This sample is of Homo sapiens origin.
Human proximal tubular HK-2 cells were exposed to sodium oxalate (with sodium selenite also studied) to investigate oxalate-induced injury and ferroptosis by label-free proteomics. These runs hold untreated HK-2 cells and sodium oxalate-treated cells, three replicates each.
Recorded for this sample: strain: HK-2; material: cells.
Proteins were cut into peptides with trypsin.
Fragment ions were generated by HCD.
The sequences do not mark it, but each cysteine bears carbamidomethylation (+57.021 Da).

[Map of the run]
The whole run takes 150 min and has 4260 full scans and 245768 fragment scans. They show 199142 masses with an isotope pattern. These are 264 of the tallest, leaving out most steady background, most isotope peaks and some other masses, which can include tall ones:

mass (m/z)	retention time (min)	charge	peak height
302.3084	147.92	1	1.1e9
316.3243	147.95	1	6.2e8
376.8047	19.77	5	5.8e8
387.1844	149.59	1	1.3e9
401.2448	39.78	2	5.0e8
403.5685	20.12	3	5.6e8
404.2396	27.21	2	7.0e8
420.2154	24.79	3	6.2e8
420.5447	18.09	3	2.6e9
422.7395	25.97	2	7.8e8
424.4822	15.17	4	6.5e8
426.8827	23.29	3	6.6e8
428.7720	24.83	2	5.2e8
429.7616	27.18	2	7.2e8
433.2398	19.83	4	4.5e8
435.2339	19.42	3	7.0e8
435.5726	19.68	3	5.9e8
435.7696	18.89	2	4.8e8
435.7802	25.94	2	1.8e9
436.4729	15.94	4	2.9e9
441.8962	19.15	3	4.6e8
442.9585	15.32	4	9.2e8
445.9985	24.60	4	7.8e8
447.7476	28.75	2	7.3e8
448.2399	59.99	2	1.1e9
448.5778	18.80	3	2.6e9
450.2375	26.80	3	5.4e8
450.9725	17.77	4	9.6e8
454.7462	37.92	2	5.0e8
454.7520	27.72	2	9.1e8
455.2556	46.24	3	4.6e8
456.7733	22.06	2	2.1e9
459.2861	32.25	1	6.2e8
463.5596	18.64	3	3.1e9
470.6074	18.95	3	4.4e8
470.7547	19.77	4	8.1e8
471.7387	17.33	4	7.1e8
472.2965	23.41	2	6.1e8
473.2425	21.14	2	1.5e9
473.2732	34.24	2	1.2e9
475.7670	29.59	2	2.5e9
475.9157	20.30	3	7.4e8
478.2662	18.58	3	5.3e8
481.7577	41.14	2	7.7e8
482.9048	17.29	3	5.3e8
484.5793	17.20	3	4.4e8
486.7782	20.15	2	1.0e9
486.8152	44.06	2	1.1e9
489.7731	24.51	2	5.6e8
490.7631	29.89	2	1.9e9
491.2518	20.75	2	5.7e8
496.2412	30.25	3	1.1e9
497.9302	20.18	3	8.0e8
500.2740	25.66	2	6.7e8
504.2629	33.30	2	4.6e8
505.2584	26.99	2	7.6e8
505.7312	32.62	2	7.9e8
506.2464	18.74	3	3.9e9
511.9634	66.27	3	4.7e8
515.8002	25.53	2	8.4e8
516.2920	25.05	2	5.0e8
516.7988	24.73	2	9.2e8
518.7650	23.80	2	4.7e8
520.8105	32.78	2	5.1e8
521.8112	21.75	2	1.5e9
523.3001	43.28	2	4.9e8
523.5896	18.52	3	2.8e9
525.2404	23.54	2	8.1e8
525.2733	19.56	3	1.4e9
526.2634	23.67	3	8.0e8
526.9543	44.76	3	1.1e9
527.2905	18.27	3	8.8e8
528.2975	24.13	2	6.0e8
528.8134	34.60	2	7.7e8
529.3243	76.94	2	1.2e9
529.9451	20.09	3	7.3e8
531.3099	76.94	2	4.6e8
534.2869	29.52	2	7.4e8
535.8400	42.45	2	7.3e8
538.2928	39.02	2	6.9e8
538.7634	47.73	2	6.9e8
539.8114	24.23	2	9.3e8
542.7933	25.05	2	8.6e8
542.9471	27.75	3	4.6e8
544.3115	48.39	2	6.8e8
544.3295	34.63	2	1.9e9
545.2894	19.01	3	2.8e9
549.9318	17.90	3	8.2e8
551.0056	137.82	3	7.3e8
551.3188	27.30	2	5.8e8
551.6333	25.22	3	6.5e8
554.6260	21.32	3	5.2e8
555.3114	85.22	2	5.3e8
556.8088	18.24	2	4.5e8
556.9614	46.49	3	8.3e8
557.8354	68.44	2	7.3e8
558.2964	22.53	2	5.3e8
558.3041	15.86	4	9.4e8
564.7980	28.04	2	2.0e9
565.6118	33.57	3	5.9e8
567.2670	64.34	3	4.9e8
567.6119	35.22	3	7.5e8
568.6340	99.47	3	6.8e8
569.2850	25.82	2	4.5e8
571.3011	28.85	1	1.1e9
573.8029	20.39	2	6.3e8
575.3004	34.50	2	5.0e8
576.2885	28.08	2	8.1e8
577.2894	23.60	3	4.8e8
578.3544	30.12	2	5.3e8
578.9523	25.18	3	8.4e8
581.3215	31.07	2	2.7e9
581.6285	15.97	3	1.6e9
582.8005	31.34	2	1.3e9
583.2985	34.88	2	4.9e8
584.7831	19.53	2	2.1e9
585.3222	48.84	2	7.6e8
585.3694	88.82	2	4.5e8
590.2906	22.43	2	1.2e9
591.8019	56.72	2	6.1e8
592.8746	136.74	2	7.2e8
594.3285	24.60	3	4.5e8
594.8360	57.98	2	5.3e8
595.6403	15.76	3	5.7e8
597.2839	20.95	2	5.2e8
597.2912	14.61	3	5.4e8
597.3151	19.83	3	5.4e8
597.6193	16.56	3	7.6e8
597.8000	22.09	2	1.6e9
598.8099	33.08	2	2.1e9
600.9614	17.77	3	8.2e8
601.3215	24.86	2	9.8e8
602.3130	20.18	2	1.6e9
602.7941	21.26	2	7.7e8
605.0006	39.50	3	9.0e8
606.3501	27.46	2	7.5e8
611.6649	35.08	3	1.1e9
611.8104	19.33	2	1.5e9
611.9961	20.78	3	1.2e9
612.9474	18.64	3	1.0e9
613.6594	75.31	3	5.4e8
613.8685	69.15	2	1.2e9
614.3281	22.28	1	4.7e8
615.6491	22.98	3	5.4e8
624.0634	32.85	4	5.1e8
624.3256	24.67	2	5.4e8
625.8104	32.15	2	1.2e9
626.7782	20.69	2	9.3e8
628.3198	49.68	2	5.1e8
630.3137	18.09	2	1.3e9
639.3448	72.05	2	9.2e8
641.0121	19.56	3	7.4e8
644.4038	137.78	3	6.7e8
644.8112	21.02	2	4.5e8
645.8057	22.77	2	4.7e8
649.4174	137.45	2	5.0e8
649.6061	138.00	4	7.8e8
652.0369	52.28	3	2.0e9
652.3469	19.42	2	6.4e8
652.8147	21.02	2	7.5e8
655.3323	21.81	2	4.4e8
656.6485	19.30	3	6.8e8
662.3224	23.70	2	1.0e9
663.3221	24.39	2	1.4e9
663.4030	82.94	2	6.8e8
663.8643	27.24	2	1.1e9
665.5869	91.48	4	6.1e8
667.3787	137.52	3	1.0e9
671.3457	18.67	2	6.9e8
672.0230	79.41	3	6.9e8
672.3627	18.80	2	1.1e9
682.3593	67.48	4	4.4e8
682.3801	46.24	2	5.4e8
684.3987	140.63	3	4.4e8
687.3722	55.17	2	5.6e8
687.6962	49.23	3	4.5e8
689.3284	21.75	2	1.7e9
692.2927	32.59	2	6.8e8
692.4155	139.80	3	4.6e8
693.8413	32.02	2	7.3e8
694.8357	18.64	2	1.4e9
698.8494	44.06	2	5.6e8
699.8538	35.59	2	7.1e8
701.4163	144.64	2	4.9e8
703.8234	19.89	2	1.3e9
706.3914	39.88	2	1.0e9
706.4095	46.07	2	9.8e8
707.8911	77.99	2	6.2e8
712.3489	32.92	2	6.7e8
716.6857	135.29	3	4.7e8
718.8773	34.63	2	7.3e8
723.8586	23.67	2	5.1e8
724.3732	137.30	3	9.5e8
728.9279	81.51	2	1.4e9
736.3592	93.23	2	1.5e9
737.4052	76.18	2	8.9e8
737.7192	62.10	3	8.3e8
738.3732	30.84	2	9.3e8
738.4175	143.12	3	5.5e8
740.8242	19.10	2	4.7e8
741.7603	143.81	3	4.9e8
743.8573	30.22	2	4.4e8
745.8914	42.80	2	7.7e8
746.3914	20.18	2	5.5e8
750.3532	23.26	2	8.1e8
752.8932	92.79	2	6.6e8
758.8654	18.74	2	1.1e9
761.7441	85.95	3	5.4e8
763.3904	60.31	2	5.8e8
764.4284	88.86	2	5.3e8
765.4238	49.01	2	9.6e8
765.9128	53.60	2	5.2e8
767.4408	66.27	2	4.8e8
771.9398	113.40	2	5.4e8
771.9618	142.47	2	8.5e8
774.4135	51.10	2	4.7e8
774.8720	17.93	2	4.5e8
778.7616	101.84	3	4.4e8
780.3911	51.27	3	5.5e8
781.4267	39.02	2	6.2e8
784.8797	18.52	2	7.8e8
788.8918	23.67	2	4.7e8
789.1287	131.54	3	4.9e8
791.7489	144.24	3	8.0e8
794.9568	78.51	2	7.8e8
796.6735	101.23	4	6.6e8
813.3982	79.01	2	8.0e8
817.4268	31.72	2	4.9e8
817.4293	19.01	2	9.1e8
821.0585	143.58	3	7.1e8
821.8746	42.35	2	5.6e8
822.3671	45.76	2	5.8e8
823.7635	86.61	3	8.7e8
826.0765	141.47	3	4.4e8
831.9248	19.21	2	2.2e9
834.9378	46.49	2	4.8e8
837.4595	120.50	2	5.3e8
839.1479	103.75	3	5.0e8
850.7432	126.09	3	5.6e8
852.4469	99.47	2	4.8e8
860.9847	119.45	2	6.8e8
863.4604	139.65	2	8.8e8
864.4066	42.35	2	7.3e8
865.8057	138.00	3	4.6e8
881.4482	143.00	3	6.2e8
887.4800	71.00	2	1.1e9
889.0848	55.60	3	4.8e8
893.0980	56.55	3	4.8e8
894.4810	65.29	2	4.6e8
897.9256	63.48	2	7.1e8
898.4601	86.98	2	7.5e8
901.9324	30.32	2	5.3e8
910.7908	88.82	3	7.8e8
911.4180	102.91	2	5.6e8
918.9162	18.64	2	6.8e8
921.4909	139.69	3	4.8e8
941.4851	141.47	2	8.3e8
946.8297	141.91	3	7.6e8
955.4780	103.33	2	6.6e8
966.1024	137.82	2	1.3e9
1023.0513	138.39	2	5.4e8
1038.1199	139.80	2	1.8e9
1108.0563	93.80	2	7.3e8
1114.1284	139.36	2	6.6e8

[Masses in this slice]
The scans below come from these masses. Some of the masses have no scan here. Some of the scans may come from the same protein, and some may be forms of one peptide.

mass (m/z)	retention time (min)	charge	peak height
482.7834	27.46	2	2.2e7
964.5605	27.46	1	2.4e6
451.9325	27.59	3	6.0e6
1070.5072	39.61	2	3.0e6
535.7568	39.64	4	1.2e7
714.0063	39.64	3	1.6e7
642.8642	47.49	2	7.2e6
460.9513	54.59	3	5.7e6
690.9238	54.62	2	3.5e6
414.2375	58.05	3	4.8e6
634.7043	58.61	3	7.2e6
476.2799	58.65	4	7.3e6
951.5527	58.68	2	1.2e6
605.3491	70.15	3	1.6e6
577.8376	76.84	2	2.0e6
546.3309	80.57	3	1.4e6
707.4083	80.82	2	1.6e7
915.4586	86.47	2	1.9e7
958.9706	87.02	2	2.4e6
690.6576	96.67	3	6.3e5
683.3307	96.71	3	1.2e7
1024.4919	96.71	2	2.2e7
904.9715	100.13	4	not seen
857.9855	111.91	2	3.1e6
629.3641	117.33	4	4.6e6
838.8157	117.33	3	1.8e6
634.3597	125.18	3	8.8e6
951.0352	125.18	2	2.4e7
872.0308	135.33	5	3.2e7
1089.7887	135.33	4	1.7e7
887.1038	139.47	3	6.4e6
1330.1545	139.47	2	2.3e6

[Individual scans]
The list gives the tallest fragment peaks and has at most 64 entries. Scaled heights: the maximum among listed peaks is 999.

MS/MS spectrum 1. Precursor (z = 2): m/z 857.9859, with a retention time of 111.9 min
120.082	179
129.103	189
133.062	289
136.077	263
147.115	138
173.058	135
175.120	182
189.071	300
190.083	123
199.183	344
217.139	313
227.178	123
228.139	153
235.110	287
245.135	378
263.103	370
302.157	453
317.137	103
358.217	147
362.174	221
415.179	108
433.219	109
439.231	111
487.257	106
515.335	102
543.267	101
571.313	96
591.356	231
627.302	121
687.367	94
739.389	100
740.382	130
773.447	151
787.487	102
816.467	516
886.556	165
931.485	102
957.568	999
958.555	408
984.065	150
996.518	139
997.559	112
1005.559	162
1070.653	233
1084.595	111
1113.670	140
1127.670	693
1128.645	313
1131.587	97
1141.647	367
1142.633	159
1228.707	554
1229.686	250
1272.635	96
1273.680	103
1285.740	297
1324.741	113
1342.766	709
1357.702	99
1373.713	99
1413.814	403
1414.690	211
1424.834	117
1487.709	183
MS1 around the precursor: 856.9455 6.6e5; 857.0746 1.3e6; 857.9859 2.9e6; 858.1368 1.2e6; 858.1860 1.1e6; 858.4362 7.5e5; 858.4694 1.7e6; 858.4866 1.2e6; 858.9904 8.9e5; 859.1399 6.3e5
Candidate sequences:
1) GMIAGGTGITPMLQVIR (99%)
Protein: NADH-cytochrome b5 reductase 3 (CYB5R3, P00387)
Peak assignments:
957.568,y8
1342.766,y13
1127.670,y10
1228.707,y11
302.157,b3
1413.814,y14
189.071,b2
1285.740,y12
1070.653,y9
175.120,y1
740.382,b9-H2O
627.302,b8-H2O
1324.741,y13-H2O
515.335,y4

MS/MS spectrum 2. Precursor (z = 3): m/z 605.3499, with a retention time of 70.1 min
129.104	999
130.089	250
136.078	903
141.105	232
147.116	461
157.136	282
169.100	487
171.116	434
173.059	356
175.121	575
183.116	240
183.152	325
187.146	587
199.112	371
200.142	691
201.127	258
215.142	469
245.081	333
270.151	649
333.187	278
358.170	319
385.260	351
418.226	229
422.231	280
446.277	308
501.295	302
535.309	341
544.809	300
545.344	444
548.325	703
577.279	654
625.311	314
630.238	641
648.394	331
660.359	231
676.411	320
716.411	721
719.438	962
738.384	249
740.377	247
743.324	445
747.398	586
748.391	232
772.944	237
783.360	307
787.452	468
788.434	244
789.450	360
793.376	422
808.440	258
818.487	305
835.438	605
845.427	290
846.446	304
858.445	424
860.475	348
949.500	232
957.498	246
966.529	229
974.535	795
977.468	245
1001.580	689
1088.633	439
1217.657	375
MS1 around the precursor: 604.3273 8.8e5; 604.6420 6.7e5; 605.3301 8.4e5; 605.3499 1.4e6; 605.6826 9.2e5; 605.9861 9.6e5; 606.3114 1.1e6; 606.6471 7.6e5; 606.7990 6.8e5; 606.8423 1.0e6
Candidate sequences:
1) TPAITLESPDIKYPLR (99%)
Protein: NADH-cytochrome b5 reductase 3 (CYB5R3, P00387)
Peak assignments:
136.078,Imm-Y
716.411,y12(2+)
548.325,y4
1001.580,y8
270.151,b3
175.121,y1
1088.633,y9
171.116,a2
1217.657,y10
199.112,b2
385.260,y3
676.411,y5
501.295,y8(2+)
544.809,y9(2+)
772.944,y13(2+)

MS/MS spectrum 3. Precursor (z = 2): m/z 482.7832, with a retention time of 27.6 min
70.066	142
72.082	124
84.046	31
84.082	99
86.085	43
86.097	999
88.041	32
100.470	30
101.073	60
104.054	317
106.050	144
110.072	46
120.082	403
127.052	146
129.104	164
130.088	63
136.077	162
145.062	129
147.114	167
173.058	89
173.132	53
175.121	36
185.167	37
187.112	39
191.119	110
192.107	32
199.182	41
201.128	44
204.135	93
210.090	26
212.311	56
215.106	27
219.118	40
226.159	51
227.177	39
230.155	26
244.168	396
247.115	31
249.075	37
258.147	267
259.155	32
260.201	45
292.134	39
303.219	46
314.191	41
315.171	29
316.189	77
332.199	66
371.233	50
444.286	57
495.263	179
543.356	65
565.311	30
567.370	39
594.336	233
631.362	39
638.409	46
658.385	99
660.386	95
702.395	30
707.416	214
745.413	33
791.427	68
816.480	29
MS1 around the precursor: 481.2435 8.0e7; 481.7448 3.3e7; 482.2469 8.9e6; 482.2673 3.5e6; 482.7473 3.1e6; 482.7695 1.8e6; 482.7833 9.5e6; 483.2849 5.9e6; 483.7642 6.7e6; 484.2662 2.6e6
Candidate sequences:
1) SGLLVYQGK (99%)
Protein: NADH-cytochrome b5 reductase 3 (CYB5R3, P00387)
Peak assignments:
86.097,Imm-L/I
258.147,b3
594.336,y5
707.416,y6
495.263,y4
147.114,y1
129.104,y1-H2O
136.077,Imm-Y
127.052,b2-H2O
145.062,b2
72.082,Imm-V
84.082,Imm-K-NH3
204.135,y2
332.199,y3
130.088,y1-NH3
101.073,Imm-Q
371.233,b4
199.182,internal LL-CO
227.177,internal LL
187.112,y2-NH3
292.134,internal YQ
84.046,Imm-Q-NH3
315.171,y3-NH3
230.155,a3

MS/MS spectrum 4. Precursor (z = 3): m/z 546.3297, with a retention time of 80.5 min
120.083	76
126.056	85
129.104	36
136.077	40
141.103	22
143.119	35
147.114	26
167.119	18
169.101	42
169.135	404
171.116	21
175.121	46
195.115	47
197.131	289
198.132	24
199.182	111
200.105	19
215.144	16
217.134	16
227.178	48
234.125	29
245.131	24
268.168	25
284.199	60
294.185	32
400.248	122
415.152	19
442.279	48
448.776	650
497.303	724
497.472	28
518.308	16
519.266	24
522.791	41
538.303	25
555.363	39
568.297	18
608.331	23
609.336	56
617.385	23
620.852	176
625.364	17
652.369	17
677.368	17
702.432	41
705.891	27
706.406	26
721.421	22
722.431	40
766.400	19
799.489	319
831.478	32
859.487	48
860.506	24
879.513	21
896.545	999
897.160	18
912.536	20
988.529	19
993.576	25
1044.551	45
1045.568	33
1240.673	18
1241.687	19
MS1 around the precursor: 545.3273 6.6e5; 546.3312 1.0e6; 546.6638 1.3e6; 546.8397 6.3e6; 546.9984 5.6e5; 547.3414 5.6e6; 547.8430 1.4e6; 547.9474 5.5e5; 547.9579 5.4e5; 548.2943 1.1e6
Candidate sequences:
1) ILGLPVGQHIYLSAR (90%)
Protein: NADH-cytochrome b5 reductase 3 (CYB5R3, P00387)
Peak assignments:
620.852,y11(2+)
199.182,a2
284.199,b3
609.336,y5
859.487,y7
227.178,b2
175.121,y1
1044.551,y9
522.791,y9(2+)
136.077,Imm-Y
722.431,y6
705.891,y13(2+)
1241.687,y11 isotope
1240.673,y11

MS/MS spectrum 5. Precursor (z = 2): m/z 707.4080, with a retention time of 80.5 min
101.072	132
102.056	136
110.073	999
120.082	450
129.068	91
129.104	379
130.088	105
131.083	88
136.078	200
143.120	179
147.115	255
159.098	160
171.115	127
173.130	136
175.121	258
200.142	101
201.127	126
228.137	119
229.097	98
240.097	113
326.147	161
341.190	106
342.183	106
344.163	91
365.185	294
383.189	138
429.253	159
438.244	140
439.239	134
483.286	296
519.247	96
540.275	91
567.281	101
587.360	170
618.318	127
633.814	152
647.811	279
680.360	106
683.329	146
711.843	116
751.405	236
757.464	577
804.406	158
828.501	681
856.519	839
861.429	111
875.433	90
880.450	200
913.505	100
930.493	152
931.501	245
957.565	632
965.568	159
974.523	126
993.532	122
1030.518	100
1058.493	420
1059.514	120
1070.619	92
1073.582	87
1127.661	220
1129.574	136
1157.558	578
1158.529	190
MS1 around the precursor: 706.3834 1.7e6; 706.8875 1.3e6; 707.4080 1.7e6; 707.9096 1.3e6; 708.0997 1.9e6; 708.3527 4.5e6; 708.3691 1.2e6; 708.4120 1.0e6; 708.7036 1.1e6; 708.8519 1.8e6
Against scan 1, this peptide measures about 301.16 Da lighter. The peaks in common include scan 1's y1, y8 and y10.
Candidate sequences:
1) AGGTGITPMLQVIR (90%)
Protein: NADH-cytochrome b5 reductase 3 (CYB5R3, P00387)
Peak assignments:
856.519,y7
957.565,y8
175.121,y1
1127.661,y10
326.147,b5-H2O
439.239,b6-H2O
101.072,a2
344.163,b5
540.275,b7-H2O
129.068,b2

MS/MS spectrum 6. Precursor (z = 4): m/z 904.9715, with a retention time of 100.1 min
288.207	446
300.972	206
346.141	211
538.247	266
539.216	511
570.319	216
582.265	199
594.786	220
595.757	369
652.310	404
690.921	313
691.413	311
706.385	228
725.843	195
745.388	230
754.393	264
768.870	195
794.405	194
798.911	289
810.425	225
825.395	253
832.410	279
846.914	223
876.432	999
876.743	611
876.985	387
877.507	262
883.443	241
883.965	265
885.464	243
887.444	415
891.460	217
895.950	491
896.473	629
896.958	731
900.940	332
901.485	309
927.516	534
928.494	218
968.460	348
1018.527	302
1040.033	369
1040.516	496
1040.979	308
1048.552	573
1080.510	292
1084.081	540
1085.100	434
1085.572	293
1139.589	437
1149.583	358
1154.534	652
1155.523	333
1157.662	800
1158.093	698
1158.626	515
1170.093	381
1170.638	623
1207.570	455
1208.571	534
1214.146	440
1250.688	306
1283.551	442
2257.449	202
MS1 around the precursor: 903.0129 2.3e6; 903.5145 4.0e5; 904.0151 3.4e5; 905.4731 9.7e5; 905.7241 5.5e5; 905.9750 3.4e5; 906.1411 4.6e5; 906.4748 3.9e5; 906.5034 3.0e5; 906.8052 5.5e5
Candidate sequences:
1) DPDDHTVCHLLFANQTEKDILLRPELEELR (90%)
Protein: NADH-cytochrome b5 reductase 3 (CYB5R3, P00387)
Peak assignments:
1048.552,y17(2+)
1084.081,y18(2+)
927.516,y15(2+)
539.216,b9(2+)
288.207,y2
1214.146,y20(2+)
876.985,y14(2+)
595.757,b10(2+)
690.921,y11(2+)
1250.688,y10-NH3
885.464,y7

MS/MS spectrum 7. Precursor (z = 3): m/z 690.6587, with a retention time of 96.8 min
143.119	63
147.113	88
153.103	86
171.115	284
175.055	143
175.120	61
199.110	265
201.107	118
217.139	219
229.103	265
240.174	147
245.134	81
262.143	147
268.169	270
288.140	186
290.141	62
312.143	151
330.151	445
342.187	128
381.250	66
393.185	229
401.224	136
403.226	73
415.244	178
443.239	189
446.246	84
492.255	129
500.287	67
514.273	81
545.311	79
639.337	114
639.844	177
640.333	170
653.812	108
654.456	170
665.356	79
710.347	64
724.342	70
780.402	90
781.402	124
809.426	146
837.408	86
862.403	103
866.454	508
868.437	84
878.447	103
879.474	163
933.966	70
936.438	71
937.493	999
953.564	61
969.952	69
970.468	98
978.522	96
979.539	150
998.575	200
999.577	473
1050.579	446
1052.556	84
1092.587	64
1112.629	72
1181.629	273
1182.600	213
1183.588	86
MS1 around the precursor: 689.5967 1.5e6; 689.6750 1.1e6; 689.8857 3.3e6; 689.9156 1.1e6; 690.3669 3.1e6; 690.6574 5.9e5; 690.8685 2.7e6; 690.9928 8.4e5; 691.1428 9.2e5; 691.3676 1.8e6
Candidate sequences:
1) MSQYLESMQIGDTIEFR, carrying a sodium ion in place of a proton (+21.982 Da) at an undetermined site (40%)
2) none of these (60%)
Protein: NADH-cytochrome b5 reductase 3 (CYB5R3, P00387), if the peptide is right
Peak assignments:
862.403,y14(2+)
780.402,y6
837.408,y7
665.356,y5
724.342,y12(2+)
969.952,y16(2+)
175.120,y1

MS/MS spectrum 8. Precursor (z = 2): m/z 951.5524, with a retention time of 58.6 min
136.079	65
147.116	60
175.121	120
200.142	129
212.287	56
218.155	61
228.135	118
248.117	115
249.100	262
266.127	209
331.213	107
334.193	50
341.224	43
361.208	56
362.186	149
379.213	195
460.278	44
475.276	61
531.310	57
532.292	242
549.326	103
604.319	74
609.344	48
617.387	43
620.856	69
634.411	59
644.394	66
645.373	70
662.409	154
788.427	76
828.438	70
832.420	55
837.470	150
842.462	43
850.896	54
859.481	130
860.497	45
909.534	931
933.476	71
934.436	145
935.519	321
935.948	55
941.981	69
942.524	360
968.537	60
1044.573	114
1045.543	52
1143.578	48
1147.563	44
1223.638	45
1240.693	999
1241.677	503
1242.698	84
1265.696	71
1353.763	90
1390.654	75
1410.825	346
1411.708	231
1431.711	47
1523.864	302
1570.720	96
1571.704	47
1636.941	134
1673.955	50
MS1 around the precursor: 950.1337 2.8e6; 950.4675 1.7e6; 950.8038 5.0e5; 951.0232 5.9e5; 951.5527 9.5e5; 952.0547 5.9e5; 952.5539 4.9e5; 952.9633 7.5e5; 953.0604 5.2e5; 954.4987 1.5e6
Relative to scan 4, this peptide measures about 265.12 Da heavier. Recurring here: that scan's y1, y5, y7, y9, y11 and y11(2+). Moved by the same mass: scan 4's b3 to 549.326 (b5 here).
Candidate sequences:
1) QHILGLPVGQHIYLSAR (99%)
Protein: NADH-cytochrome b5 reductase 3 (CYB5R3, P00387)
Peak assignments:
1240.693,y11
942.524,precursor-H2O(2+)
1410.825,y13
1523.864,y14
249.100,b2-NH3
532.292,b5-NH3
266.127,b2
379.213,b3
662.409,b6
362.186,b3-NH3
1636.941,y15
859.481,y7
175.121,y1
248.117,b2-H2O
1044.573,y9
549.326,b5
1353.763,y12
645.373,b6-NH3
620.856,y11(2+)
644.394,b6-H2O
136.079,Imm-Y
475.276,b4-NH3
634.411,a6
531.310,b5-H2O
361.208,b3-H2O
609.344,y5
1223.638,y11-NH3
842.462,y7-NH3

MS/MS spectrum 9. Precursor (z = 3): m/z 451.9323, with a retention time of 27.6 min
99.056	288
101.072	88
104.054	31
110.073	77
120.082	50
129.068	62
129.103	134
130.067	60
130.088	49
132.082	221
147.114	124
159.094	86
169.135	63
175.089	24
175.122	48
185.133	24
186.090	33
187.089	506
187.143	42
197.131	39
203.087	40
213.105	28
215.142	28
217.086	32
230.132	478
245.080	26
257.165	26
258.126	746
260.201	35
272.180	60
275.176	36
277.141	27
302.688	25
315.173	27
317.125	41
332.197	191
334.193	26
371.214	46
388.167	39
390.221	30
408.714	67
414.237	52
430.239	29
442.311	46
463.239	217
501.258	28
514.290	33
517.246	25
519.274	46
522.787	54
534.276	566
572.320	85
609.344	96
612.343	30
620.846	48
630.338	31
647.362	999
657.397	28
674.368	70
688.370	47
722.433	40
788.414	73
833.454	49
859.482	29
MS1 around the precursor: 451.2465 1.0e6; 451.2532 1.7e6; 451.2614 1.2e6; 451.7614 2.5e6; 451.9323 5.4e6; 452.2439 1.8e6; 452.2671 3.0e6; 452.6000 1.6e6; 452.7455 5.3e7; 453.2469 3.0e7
Relative to scan 4, this peptide measures about 283.19 Da lighter. The peaks in common include that scan's y1, y5, y6, y7, y9(2+) and y11(2+).
Candidate sequences:
1) LPVGQHIYLSAR (80%)
2) none of these (20%)
Protein: NADH-cytochrome b5 reductase 3 (CYB5R3, P00387), if the peptide is right
Peak assignments:
609.344,y5
101.072,Imm-Q
572.320,y10(2+)
110.073,Imm-H
522.787,y9(2+)
414.237,y11(3+)
620.846,y11(2+)
175.122,y1
722.433,y6
612.343,y11-NH3(2+)
430.239,y7(2+)
859.482,y7
315.173,y3-H2O

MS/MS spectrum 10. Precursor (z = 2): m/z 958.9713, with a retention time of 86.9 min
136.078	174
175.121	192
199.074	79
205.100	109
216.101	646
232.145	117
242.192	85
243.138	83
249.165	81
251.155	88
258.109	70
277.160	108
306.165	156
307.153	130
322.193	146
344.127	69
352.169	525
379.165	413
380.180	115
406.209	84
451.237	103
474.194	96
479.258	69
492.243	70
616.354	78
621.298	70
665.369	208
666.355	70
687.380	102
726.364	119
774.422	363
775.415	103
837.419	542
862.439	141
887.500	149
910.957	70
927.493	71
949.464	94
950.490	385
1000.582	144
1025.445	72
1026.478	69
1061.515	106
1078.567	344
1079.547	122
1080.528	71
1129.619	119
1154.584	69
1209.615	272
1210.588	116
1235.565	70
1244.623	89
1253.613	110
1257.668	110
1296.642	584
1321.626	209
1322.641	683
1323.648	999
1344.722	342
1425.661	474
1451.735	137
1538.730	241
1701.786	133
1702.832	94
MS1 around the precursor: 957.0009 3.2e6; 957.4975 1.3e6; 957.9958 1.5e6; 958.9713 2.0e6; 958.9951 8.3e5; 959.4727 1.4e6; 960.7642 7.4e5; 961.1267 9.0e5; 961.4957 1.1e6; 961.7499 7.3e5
Candidate sequences:
1) SQYLESMQIGDTIEFR (99%)
Protein: NADH-cytochrome b5 reductase 3 (CYB5R3, P00387)
Peak assignments:
216.101,b2
1296.642,y11
837.419,y7
1425.661,y12
379.165,b3
950.490,y8
1078.567,y9
1209.615,y10
1538.730,y13
665.369,y5
175.121,y1
136.078,Imm-Y
322.193,y2
1701.786,y14
277.160,internal YL
1061.515,y9-NH3
451.237,y3
243.138,internal LE
199.074,b2-NH3
1080.528,b9
492.243,b4
621.298,b5

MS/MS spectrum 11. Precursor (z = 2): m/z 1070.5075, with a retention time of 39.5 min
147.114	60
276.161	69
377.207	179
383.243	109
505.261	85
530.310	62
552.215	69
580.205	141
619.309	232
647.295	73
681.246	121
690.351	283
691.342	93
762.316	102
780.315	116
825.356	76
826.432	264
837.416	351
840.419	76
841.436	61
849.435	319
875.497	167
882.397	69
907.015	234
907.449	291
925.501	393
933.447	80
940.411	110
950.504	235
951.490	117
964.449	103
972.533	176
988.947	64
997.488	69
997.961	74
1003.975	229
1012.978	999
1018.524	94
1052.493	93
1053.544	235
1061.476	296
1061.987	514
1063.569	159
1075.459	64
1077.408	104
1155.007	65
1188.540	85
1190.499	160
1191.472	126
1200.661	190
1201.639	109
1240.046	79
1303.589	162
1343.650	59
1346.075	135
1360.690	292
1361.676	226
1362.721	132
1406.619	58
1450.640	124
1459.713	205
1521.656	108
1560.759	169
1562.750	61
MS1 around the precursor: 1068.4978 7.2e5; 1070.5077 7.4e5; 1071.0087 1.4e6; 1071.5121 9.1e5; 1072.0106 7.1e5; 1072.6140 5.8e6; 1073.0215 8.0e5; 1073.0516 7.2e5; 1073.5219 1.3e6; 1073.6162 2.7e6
Candidate sequences:
1) DPDDHTVCHLLFANQTEK (99%)
Protein: NADH-cytochrome b5 reductase 3 (CYB5R3, P00387)
Peak assignments:
1012.978,y17(2+)
1061.987,precursor-NH3(2+)
837.416,y7
849.435,y14(2+)
1061.476,precursor-H2O(2+)
1360.690,y11
690.351,y6
950.504,y8
619.309,y5
1003.975,y17-H2O(2+)
1459.713,y12
377.207,y3
1560.759,y13
1303.589,b11
1190.499,b10
1063.569,y9
580.205,b5
1450.640,b12
681.246,b6
780.315,b7
1521.656,b13
1077.408,b9
964.449,y16(2+)
762.316,b7-H2O
505.261,y4
840.419,y14-H2O(2+)
276.161,y2
882.397,b15(2+)
147.114,y1
1343.650,y11-NH3

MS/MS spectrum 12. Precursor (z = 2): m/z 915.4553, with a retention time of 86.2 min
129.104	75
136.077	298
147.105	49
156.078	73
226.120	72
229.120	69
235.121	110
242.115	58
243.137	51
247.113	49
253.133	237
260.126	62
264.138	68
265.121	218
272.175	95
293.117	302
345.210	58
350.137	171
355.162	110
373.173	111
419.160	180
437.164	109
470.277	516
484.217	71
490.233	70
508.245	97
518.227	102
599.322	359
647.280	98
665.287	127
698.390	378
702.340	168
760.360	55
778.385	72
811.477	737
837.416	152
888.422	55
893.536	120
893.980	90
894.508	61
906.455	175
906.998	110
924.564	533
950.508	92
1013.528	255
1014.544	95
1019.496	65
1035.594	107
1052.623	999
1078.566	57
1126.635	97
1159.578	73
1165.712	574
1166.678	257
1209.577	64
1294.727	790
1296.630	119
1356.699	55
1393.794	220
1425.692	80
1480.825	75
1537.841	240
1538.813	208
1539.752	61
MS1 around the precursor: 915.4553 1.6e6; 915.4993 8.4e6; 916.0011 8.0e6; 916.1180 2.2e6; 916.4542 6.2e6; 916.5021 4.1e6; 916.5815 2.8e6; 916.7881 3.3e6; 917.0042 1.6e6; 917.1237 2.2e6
Compared with scan 10, this peptide measures about 87.03 Da lighter. The peaks in common include scan 10's y7, y8, y9, y11 and y12.
Candidate sequences:
1) QYLESMQIGDTIEFR (60%)
2) none of these (40%)
Protein: NADH-cytochrome b5 reductase 3 (CYB5R3, P00387), if the peptide is right
Peak assignments:
136.077,Imm-Y
906.455,precursor-H2O(2+)
837.416,y7
1296.630,y11
950.508,y8
1425.692,y12
264.138,a2
1209.577,y10
1078.566,y9

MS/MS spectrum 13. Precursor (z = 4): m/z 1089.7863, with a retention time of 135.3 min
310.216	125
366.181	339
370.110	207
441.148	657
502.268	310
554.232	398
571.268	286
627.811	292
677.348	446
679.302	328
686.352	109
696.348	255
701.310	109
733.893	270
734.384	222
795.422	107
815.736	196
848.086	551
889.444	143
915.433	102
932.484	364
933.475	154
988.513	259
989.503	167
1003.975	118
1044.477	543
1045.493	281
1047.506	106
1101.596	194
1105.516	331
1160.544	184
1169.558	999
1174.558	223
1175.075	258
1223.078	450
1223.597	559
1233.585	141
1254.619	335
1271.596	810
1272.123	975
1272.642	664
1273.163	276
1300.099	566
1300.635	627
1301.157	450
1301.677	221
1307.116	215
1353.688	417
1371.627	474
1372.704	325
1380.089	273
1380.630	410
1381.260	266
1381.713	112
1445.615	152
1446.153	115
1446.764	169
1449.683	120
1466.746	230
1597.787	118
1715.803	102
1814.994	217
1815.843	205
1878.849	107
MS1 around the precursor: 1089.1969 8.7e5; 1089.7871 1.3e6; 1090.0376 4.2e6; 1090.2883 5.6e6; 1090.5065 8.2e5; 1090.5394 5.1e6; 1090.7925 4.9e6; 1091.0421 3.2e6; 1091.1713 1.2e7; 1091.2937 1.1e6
Candidate sequences:
1) DHLPPPEEEPLVLMCGPPPMIQYACLPNLDHVGHPTER (99%)
Protein: NADH-cytochrome b5 reductase 3 (CYB5R3, P00387)
Peak assignments:
1271.596,y22(2+)
848.086,y22(3+)
1044.477,b9
1371.627,y24-NH3(2+)
1223.078,y21(2+)
677.348,b12(2+)
1353.688,b12
932.484,y8
366.181,b3
1254.619,b11
679.302,y6-NH3
502.268,y4
627.811,b11(2+)
571.268,b10(2+)
733.893,b13(2+)
696.348,y6
1466.746,b13
1174.558,y20(2+)
734.384,y13-NH3(2+)
815.736,y21(3+)
310.216,internal PLV
1597.787,b14
1003.975,y17(2+)
686.352,y12(2+)
795.422,y7
1047.506,y9
915.433,b8
1715.803,y15

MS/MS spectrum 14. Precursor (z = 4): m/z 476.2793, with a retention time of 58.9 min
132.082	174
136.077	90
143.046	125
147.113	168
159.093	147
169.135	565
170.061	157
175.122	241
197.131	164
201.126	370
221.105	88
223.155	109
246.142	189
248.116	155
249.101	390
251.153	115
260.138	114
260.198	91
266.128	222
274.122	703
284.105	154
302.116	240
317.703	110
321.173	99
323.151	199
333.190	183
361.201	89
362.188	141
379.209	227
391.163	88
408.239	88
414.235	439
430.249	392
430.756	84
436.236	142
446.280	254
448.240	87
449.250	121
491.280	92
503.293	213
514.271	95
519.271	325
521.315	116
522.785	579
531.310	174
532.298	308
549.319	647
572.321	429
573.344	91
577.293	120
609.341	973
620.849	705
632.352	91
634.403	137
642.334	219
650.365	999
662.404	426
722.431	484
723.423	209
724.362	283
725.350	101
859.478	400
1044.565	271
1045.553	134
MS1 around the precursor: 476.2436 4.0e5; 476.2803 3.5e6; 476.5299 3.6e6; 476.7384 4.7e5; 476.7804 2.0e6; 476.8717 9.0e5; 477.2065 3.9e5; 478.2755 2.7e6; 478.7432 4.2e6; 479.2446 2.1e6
Same neutral mass as scan 8, at another charge and at about the same time. Recurring here: scan 8's b3, b5, b6, y1, y5, y7, y9 and y11(2+).
Candidate sequences:
1) QHILGLPVGQHIYLSAR (99%)
Protein: NADH-cytochrome b5 reductase 3 (CYB5R3, P00387)
Peak assignments:
609.341,y5
620.849,y11(2+)
549.319,b5
522.785,y9(2+)
169.135,internal PV-CO
722.431,y6
414.235,y11(3+)
572.321,y10(2+)
662.404,b6
859.478,y7
430.249,y7(2+)
249.101,b2-NH3
201.126,internal LS
519.271,internal PVGQH
532.298,b5-NH3
1044.565,y9
446.280,y4
175.122,y1
379.209,b3
266.128,b2
323.151,internal GQH
333.190,y3
531.310,b5-H2O
197.131,internal PV
248.116,b2-H2O
436.236,internal GQHI
362.188,b3-NH3
251.153,internal HI
223.155,internal HI-CO
514.271,y9-NH3(2+)
136.077,Imm-Y
361.201,b3-H2O

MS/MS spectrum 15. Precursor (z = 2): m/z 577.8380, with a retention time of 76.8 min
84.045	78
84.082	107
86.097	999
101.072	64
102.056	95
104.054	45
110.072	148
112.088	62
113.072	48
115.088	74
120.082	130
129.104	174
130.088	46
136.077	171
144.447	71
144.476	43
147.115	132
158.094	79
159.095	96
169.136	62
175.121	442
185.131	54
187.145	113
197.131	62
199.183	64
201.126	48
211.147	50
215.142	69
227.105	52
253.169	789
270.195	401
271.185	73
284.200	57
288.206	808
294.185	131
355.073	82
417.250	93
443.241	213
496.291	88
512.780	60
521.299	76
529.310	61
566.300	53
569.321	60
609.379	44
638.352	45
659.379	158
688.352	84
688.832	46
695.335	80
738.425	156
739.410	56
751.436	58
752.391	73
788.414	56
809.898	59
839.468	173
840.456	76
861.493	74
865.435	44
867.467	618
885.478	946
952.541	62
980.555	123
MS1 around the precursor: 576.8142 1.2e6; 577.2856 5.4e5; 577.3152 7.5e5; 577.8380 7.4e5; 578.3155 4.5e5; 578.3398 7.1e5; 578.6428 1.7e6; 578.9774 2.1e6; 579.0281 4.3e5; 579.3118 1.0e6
Candidate sequences:
1) LRPELEELR (99%)
Protein: NADH-cytochrome b5 reductase 3 (CYB5R3, P00387)
Peak assignments:
86.097,Imm-L/I
885.478,y7
288.206,y2
253.169,b2-NH3
867.467,b7
175.121,y1
270.195,b2
443.241,y7(2+)
839.468,a7
659.379,y5
738.425,b6
980.555,b8
102.056,Imm-E
417.250,y3
496.291,b4
158.094,y1-NH3
84.045,Imm-E-H2O
521.299,y8(2+)
112.088,Imm-R-NH3
569.321,precursor-NH3(2+)
512.780,y8-NH3(2+)
227.105,internal PE
609.379,b5

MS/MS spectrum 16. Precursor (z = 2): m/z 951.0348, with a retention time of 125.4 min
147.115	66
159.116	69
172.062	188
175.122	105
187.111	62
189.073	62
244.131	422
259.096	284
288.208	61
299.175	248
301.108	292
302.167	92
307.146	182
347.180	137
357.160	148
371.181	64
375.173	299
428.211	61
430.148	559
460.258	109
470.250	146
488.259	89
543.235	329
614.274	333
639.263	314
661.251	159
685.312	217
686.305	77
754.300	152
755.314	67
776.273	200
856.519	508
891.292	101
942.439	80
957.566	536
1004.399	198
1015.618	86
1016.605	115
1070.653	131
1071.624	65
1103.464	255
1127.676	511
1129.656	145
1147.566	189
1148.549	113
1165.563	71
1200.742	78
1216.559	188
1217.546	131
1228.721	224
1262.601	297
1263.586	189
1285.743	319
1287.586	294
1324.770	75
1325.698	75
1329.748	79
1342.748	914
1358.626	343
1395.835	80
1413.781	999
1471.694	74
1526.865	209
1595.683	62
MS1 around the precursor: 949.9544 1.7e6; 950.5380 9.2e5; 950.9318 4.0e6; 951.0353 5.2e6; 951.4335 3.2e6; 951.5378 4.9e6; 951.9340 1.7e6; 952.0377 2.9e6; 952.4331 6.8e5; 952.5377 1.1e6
Relative to scan 1, the neutral mass is about 186.10 Da heavier. Recurring here: that scan's y1, y8, y9, y10, y11, y12 and y13. Moved by the same mass: that scan's b2 to 375.173 (b4 here), b3 to 488.259 (b5 here).
Candidate sequences:
1) SVGMIAGGTGITPMLQVIR (99%)
Protein: NADH-cytochrome b5 reductase 3 (CYB5R3, P00387)
Peak assignments:
1413.781,y14
1342.748,y13
957.566,y8
1127.676,y10
856.519,y7
244.131,b3
1285.743,y12
375.173,b4
299.175,internal IAGG
1228.721,y11
1526.865,y15
357.160,b4-H2O
470.250,b5-H2O
347.180,a4
1070.653,y9
175.122,y1
488.259,b5
1324.770,y13-H2O
159.116,a2
189.073,internal GM
187.111,b2
288.208,y2

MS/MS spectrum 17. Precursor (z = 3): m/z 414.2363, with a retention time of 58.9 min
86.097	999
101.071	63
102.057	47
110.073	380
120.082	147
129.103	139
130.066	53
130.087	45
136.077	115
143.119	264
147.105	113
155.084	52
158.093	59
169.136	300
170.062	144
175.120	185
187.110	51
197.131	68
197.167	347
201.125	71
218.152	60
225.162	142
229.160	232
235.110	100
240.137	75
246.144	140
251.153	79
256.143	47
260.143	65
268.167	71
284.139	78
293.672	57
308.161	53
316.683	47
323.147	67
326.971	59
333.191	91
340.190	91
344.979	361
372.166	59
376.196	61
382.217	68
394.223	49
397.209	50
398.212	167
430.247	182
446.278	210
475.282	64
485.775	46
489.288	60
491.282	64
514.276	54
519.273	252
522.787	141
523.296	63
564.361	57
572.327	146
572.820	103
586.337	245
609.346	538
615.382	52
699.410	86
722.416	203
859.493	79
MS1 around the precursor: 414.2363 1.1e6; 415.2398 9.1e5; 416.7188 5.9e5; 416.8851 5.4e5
Relative to scan 4, this peptide measures about 396.28 Da lighter. Recurring here: scan 4's y1, y5, y6, y7 and y9(2+).
Candidate sequences:
1) PVGQHIYLSAR (99%)
Protein: NADH-cytochrome b5 reductase 3 (CYB5R3, P00387)
Peak assignments:
86.097,Imm-L/I
609.346,y5
110.073,Imm-H
169.136,a2
519.273,b5
446.278,y4
722.416,y6
175.120,y1
430.247,y7(2+)
398.212,b7(2+)
572.327,y10(2+)
522.787,y9(2+)
136.077,Imm-Y
333.191,y3
859.493,y7
251.153,internal HI
201.125,internal LS
382.217,b4
197.131,b2
323.147,internal GQH
260.143,b5(2+)
101.071,Imm-Q
158.093,y1-NH3
514.276,y9-NH3(2+)
316.683,b6(2+)

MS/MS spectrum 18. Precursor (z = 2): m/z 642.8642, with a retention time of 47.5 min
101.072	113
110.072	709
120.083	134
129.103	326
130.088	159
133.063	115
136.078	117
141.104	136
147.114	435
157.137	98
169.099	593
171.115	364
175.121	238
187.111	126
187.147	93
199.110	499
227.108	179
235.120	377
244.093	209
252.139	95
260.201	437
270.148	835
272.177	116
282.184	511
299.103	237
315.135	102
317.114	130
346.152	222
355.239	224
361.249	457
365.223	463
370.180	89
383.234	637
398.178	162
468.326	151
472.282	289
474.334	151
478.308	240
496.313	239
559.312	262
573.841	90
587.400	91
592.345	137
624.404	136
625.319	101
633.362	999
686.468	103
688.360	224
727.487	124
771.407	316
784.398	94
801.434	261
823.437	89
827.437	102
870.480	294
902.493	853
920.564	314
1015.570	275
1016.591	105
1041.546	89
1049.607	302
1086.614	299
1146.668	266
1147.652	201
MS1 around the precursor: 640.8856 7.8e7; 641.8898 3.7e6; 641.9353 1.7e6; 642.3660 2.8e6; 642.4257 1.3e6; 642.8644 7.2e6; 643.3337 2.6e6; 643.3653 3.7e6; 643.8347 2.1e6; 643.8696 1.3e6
Relative to scan 2, the neutral mass is about 529.31 Da lighter. Recurring here: that scan's b2 and b3. Shifted by that mass: that scan's y9 to 559.312 (y5 here).
Candidate sequences:
1) TPAITLESPDIK (99%)
Protein: NADH-cytochrome b5 reductase 3 (CYB5R3, P00387)
Peak assignments:
902.493,y8
270.148,b3
383.234,b4
282.184,internal PAI
199.110,b2
365.223,b4-H2O
260.201,y2
147.114,y1
171.115,a2
129.103,y1-H2O
1086.614,y10
472.282,y4
1015.570,y9
559.312,y5
801.434,y7
355.239,a4
688.360,y6
130.088,y1-NH3
592.345,y11(2+)
252.139,b3-H2O

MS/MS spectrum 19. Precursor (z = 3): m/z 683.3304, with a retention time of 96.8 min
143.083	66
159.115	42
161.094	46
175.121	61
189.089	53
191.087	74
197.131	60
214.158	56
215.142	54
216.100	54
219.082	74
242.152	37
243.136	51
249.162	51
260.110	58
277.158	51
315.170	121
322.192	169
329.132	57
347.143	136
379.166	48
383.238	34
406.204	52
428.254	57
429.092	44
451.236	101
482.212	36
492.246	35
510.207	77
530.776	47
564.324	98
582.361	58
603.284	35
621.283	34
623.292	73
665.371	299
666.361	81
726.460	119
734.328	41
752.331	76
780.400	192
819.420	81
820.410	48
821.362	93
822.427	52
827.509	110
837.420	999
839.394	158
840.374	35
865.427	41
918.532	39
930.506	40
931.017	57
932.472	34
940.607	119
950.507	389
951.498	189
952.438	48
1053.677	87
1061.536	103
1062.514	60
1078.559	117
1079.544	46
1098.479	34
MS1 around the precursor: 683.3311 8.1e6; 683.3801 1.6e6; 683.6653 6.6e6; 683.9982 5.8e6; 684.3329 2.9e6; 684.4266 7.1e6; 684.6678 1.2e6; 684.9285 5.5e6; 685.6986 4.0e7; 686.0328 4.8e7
Compared with scan 10, the neutral mass is about 131.04 Da heavier. The peaks in common include scan 10's y1, y2, y3, y5, y7, y8 and y9. Shifted by that mass: that scan's b2 to 347.143 (b3 here), b3 to 510.207 (b4 here), b4 to 623.292 (b5 here), b5 to 752.331 (b6 here).
Candidate sequences:
1) MSQYLESMQIGDTIEFR (99%)
Protein: NADH-cytochrome b5 reductase 3 (CYB5R3, P00387)
Peak assignments:
837.420,y7
950.507,y8
665.371,y5
780.400,y6
322.192,y2
347.143,b3
1078.559,y9
1061.536,y9-NH3
451.236,y3
564.324,y4
821.362,b7-H2O
819.420,y7-H2O
510.207,b4
752.331,b6
219.082,b2
191.087,a2
623.292,b5
175.121,y1
197.131,internal TI-H2O
260.110,internal MQ
329.132,b3-H2O
214.158,internal QI-CO
216.100,internal SQ
215.142,internal TI
406.204,internal YLE
249.162,internal YL-CO
243.136,internal LE
277.158,internal YL
379.166,internal SQY
530.776,y9-H2O(2+)
734.328,b6-H2O
242.152,internal QI
482.212,a4
1098.479,b9

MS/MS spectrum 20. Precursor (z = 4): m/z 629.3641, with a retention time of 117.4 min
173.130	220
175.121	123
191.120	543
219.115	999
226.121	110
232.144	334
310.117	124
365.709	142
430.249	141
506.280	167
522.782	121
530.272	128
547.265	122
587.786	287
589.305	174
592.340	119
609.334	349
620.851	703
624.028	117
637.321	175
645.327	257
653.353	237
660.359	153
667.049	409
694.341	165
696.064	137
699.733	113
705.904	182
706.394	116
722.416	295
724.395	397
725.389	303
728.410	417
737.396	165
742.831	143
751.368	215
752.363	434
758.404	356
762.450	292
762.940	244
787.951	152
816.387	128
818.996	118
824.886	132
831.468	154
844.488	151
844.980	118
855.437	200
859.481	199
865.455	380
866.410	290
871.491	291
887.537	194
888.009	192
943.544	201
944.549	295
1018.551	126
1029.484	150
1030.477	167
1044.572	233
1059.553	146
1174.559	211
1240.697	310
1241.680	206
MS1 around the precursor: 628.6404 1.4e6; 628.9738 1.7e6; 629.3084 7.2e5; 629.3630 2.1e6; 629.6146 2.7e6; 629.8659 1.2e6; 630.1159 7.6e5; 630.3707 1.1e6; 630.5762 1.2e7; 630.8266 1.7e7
Relative to scan 8, the neutral mass is about 612.34 Da heavier. Shared peaks include that scan's y1, y5, y7, y9, y11 and y11(2+).
Candidate sequences:
1) FALPSPQHILGLPVGQHIYLSAR (99%)
Protein: NADH-cytochrome b5 reductase 3 (CYB5R3, P00387)
Peak assignments:
219.115,b2
620.851,y11(2+)
191.120,a2
728.410,y20(3+)
667.049,y18(3+)
609.334,y5
1240.697,y11
944.549,b18-H2O(2+)
722.416,y6
762.450,y14(2+)
1044.572,y9
859.481,y7
888.009,b17-H2O(2+)
705.904,y13(2+)
430.249,y7(2+)
696.064,y19(3+)
175.121,y1
547.265,internal PSPQH
522.782,y9(2+)
818.996,y15(2+)
Likely also present: DGHVSLQEYMAFMISR (3+), giving b3 310.117, y4 506.280, y5 653.353, b8 866.410

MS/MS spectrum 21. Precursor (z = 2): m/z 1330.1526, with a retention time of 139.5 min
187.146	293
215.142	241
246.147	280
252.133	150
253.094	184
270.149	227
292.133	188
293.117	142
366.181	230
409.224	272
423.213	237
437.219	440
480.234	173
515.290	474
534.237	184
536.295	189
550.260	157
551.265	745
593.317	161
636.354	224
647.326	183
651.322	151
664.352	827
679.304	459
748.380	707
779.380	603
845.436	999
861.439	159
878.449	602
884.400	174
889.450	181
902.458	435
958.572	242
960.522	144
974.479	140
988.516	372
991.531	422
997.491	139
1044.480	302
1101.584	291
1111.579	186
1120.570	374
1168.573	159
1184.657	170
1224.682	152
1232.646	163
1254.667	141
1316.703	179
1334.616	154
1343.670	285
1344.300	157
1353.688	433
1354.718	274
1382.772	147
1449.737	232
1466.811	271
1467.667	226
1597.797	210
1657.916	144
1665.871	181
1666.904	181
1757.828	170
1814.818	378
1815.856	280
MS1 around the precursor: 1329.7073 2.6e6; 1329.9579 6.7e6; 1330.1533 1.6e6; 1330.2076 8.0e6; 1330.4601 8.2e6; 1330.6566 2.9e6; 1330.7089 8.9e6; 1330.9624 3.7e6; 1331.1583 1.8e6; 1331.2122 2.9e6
Against scan 13, this peptide measures about 1696.83 Da lighter. Shared peaks include scan 13's b3, b9, b12 and b14.
Candidate sequences:
1) DHLPPPEEEPLVLMCGPPPMIQY (90%)
Protein: NADH-cytochrome b5 reductase 3 (CYB5R3, P00387)
Peak assignments:
845.436,y7
664.352,internal PPPMIQ
748.380,y6
679.304,internal PPPEEE
902.458,y8
1353.688,b12
1814.818,b16
1044.480,b9
423.213,internal PPPM
366.181,b3
1597.797,b14
536.295,internal PPPMI
292.133,y2-H2O
253.094,b2
1757.828,b15
550.260,internal PPPEE
651.322,y5
293.117,y2-NH3

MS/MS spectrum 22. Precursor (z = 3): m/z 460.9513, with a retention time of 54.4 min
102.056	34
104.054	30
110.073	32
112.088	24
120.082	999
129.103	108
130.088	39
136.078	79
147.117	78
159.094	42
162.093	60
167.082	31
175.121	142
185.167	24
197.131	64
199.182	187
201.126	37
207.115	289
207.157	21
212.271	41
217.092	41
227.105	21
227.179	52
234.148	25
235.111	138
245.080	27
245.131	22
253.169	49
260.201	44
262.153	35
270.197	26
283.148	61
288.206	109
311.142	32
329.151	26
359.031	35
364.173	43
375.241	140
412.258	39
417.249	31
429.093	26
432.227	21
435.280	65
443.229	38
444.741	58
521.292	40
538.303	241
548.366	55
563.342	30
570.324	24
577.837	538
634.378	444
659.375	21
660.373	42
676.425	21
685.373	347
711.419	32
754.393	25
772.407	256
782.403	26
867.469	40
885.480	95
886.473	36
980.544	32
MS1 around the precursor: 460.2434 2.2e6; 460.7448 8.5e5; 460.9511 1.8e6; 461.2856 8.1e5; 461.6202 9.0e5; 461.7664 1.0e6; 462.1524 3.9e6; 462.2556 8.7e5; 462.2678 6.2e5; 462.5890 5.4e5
Compared with scan 15, this peptide measures about 226.17 Da heavier. The peaks in common include that scan's y1, y2, y3, y5, y7 and y8(2+).
Candidate sequences:
1) ILLRPELEELR (99%)
Protein: NADH-cytochrome b5 reductase 3 (CYB5R3, P00387)
Peak assignments:
577.837,y9(2+)
634.378,y10(2+)
199.182,a2
175.121,y1
288.206,y2
885.480,y7
227.179,b2
867.469,y7-H2O
521.292,y8(2+)
102.056,Imm-E
417.249,y3
270.197,y2-H2O
112.088,Imm-R-NH3
659.375,y5

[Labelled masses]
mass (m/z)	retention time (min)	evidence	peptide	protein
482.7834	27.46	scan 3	SGLLVYQGK	CYB5R3
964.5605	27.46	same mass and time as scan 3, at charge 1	SGLLVYQGK	CYB5R3
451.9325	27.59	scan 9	LPVGQHIYLSAR (uncertain)	CYB5R3, if the peptide is right
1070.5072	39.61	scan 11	DPDDHTVCHLLFANQTEK	CYB5R3
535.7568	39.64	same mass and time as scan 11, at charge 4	DPDDHTVCHLLFANQTEK	CYB5R3
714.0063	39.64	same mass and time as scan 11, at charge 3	DPDDHTVCHLLFANQTEK	CYB5R3
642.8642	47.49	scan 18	TPAITLESPDIK	CYB5R3
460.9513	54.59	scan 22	ILLRPELEELR	CYB5R3
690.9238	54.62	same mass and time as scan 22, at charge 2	ILLRPELEELR	CYB5R3
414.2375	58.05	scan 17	PVGQHIYLSAR	CYB5R3
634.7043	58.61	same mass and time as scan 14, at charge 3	QHILGLPVGQHIYLSAR	CYB5R3
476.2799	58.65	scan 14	QHILGLPVGQHIYLSAR	CYB5R3
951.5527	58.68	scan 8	QHILGLPVGQHIYLSAR	CYB5R3
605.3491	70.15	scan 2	TPAITLESPDIKYPLR	CYB5R3
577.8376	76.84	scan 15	LRPELEELR	CYB5R3
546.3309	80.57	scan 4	ILGLPVGQHIYLSAR	CYB5R3
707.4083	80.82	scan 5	AGGTGITPMLQVIR	CYB5R3
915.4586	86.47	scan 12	QYLESMQIGDTIEFR (uncertain)	CYB5R3, if the peptide is right
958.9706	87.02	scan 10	SQYLESMQIGDTIEFR	CYB5R3
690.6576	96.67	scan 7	MSQYLESMQIGDTIEFR + a sodium ion in place of a proton (+21.982 Da) (site open) (only a guess)	CYB5R3, if the peptide is right
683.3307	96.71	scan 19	MSQYLESMQIGDTIEFR	CYB5R3
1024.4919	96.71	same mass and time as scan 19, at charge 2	MSQYLESMQIGDTIEFR	CYB5R3
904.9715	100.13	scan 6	DPDDHTVCHLLFANQTEKDILLRPELEELR	CYB5R3
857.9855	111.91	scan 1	GMIAGGTGITPMLQVIR	CYB5R3
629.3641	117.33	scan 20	FALPSPQHILGLPVGQHIYLSAR	CYB5R3
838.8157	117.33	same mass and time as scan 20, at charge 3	FALPSPQHILGLPVGQHIYLSAR	CYB5R3
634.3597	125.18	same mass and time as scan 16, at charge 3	SVGMIAGGTGITPMLQVIR	CYB5R3
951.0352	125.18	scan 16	SVGMIAGGTGITPMLQVIR	CYB5R3
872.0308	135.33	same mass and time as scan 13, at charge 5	DHLPPPEEEPLVLMCGPPPMIQYACLPNLDHVGHPTER	CYB5R3
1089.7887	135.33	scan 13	DHLPPPEEEPLVLMCGPPPMIQYACLPNLDHVGHPTER	CYB5R3
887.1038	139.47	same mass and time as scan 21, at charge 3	DHLPPPEEEPLVLMCGPPPMIQY	CYB5R3
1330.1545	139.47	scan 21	DHLPPPEEEPLVLMCGPPPMIQY	CYB5R3

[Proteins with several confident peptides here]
- Scans 1, 2, 3, 4, 5, 6, 8, 10, 11, 13, 14, 15, 16, 17, 18, 19, 20, 21 and 22: 18 peptides of NADH-cytochrome b5 reductase 3 (CYB5R3, P00387). These scans cover residues 31-46, 62-84, 127-143, 146-154, 174-192, 197-226 and 260-297 of its 301 residues. Scans 7, 9 and 12 may belong here too.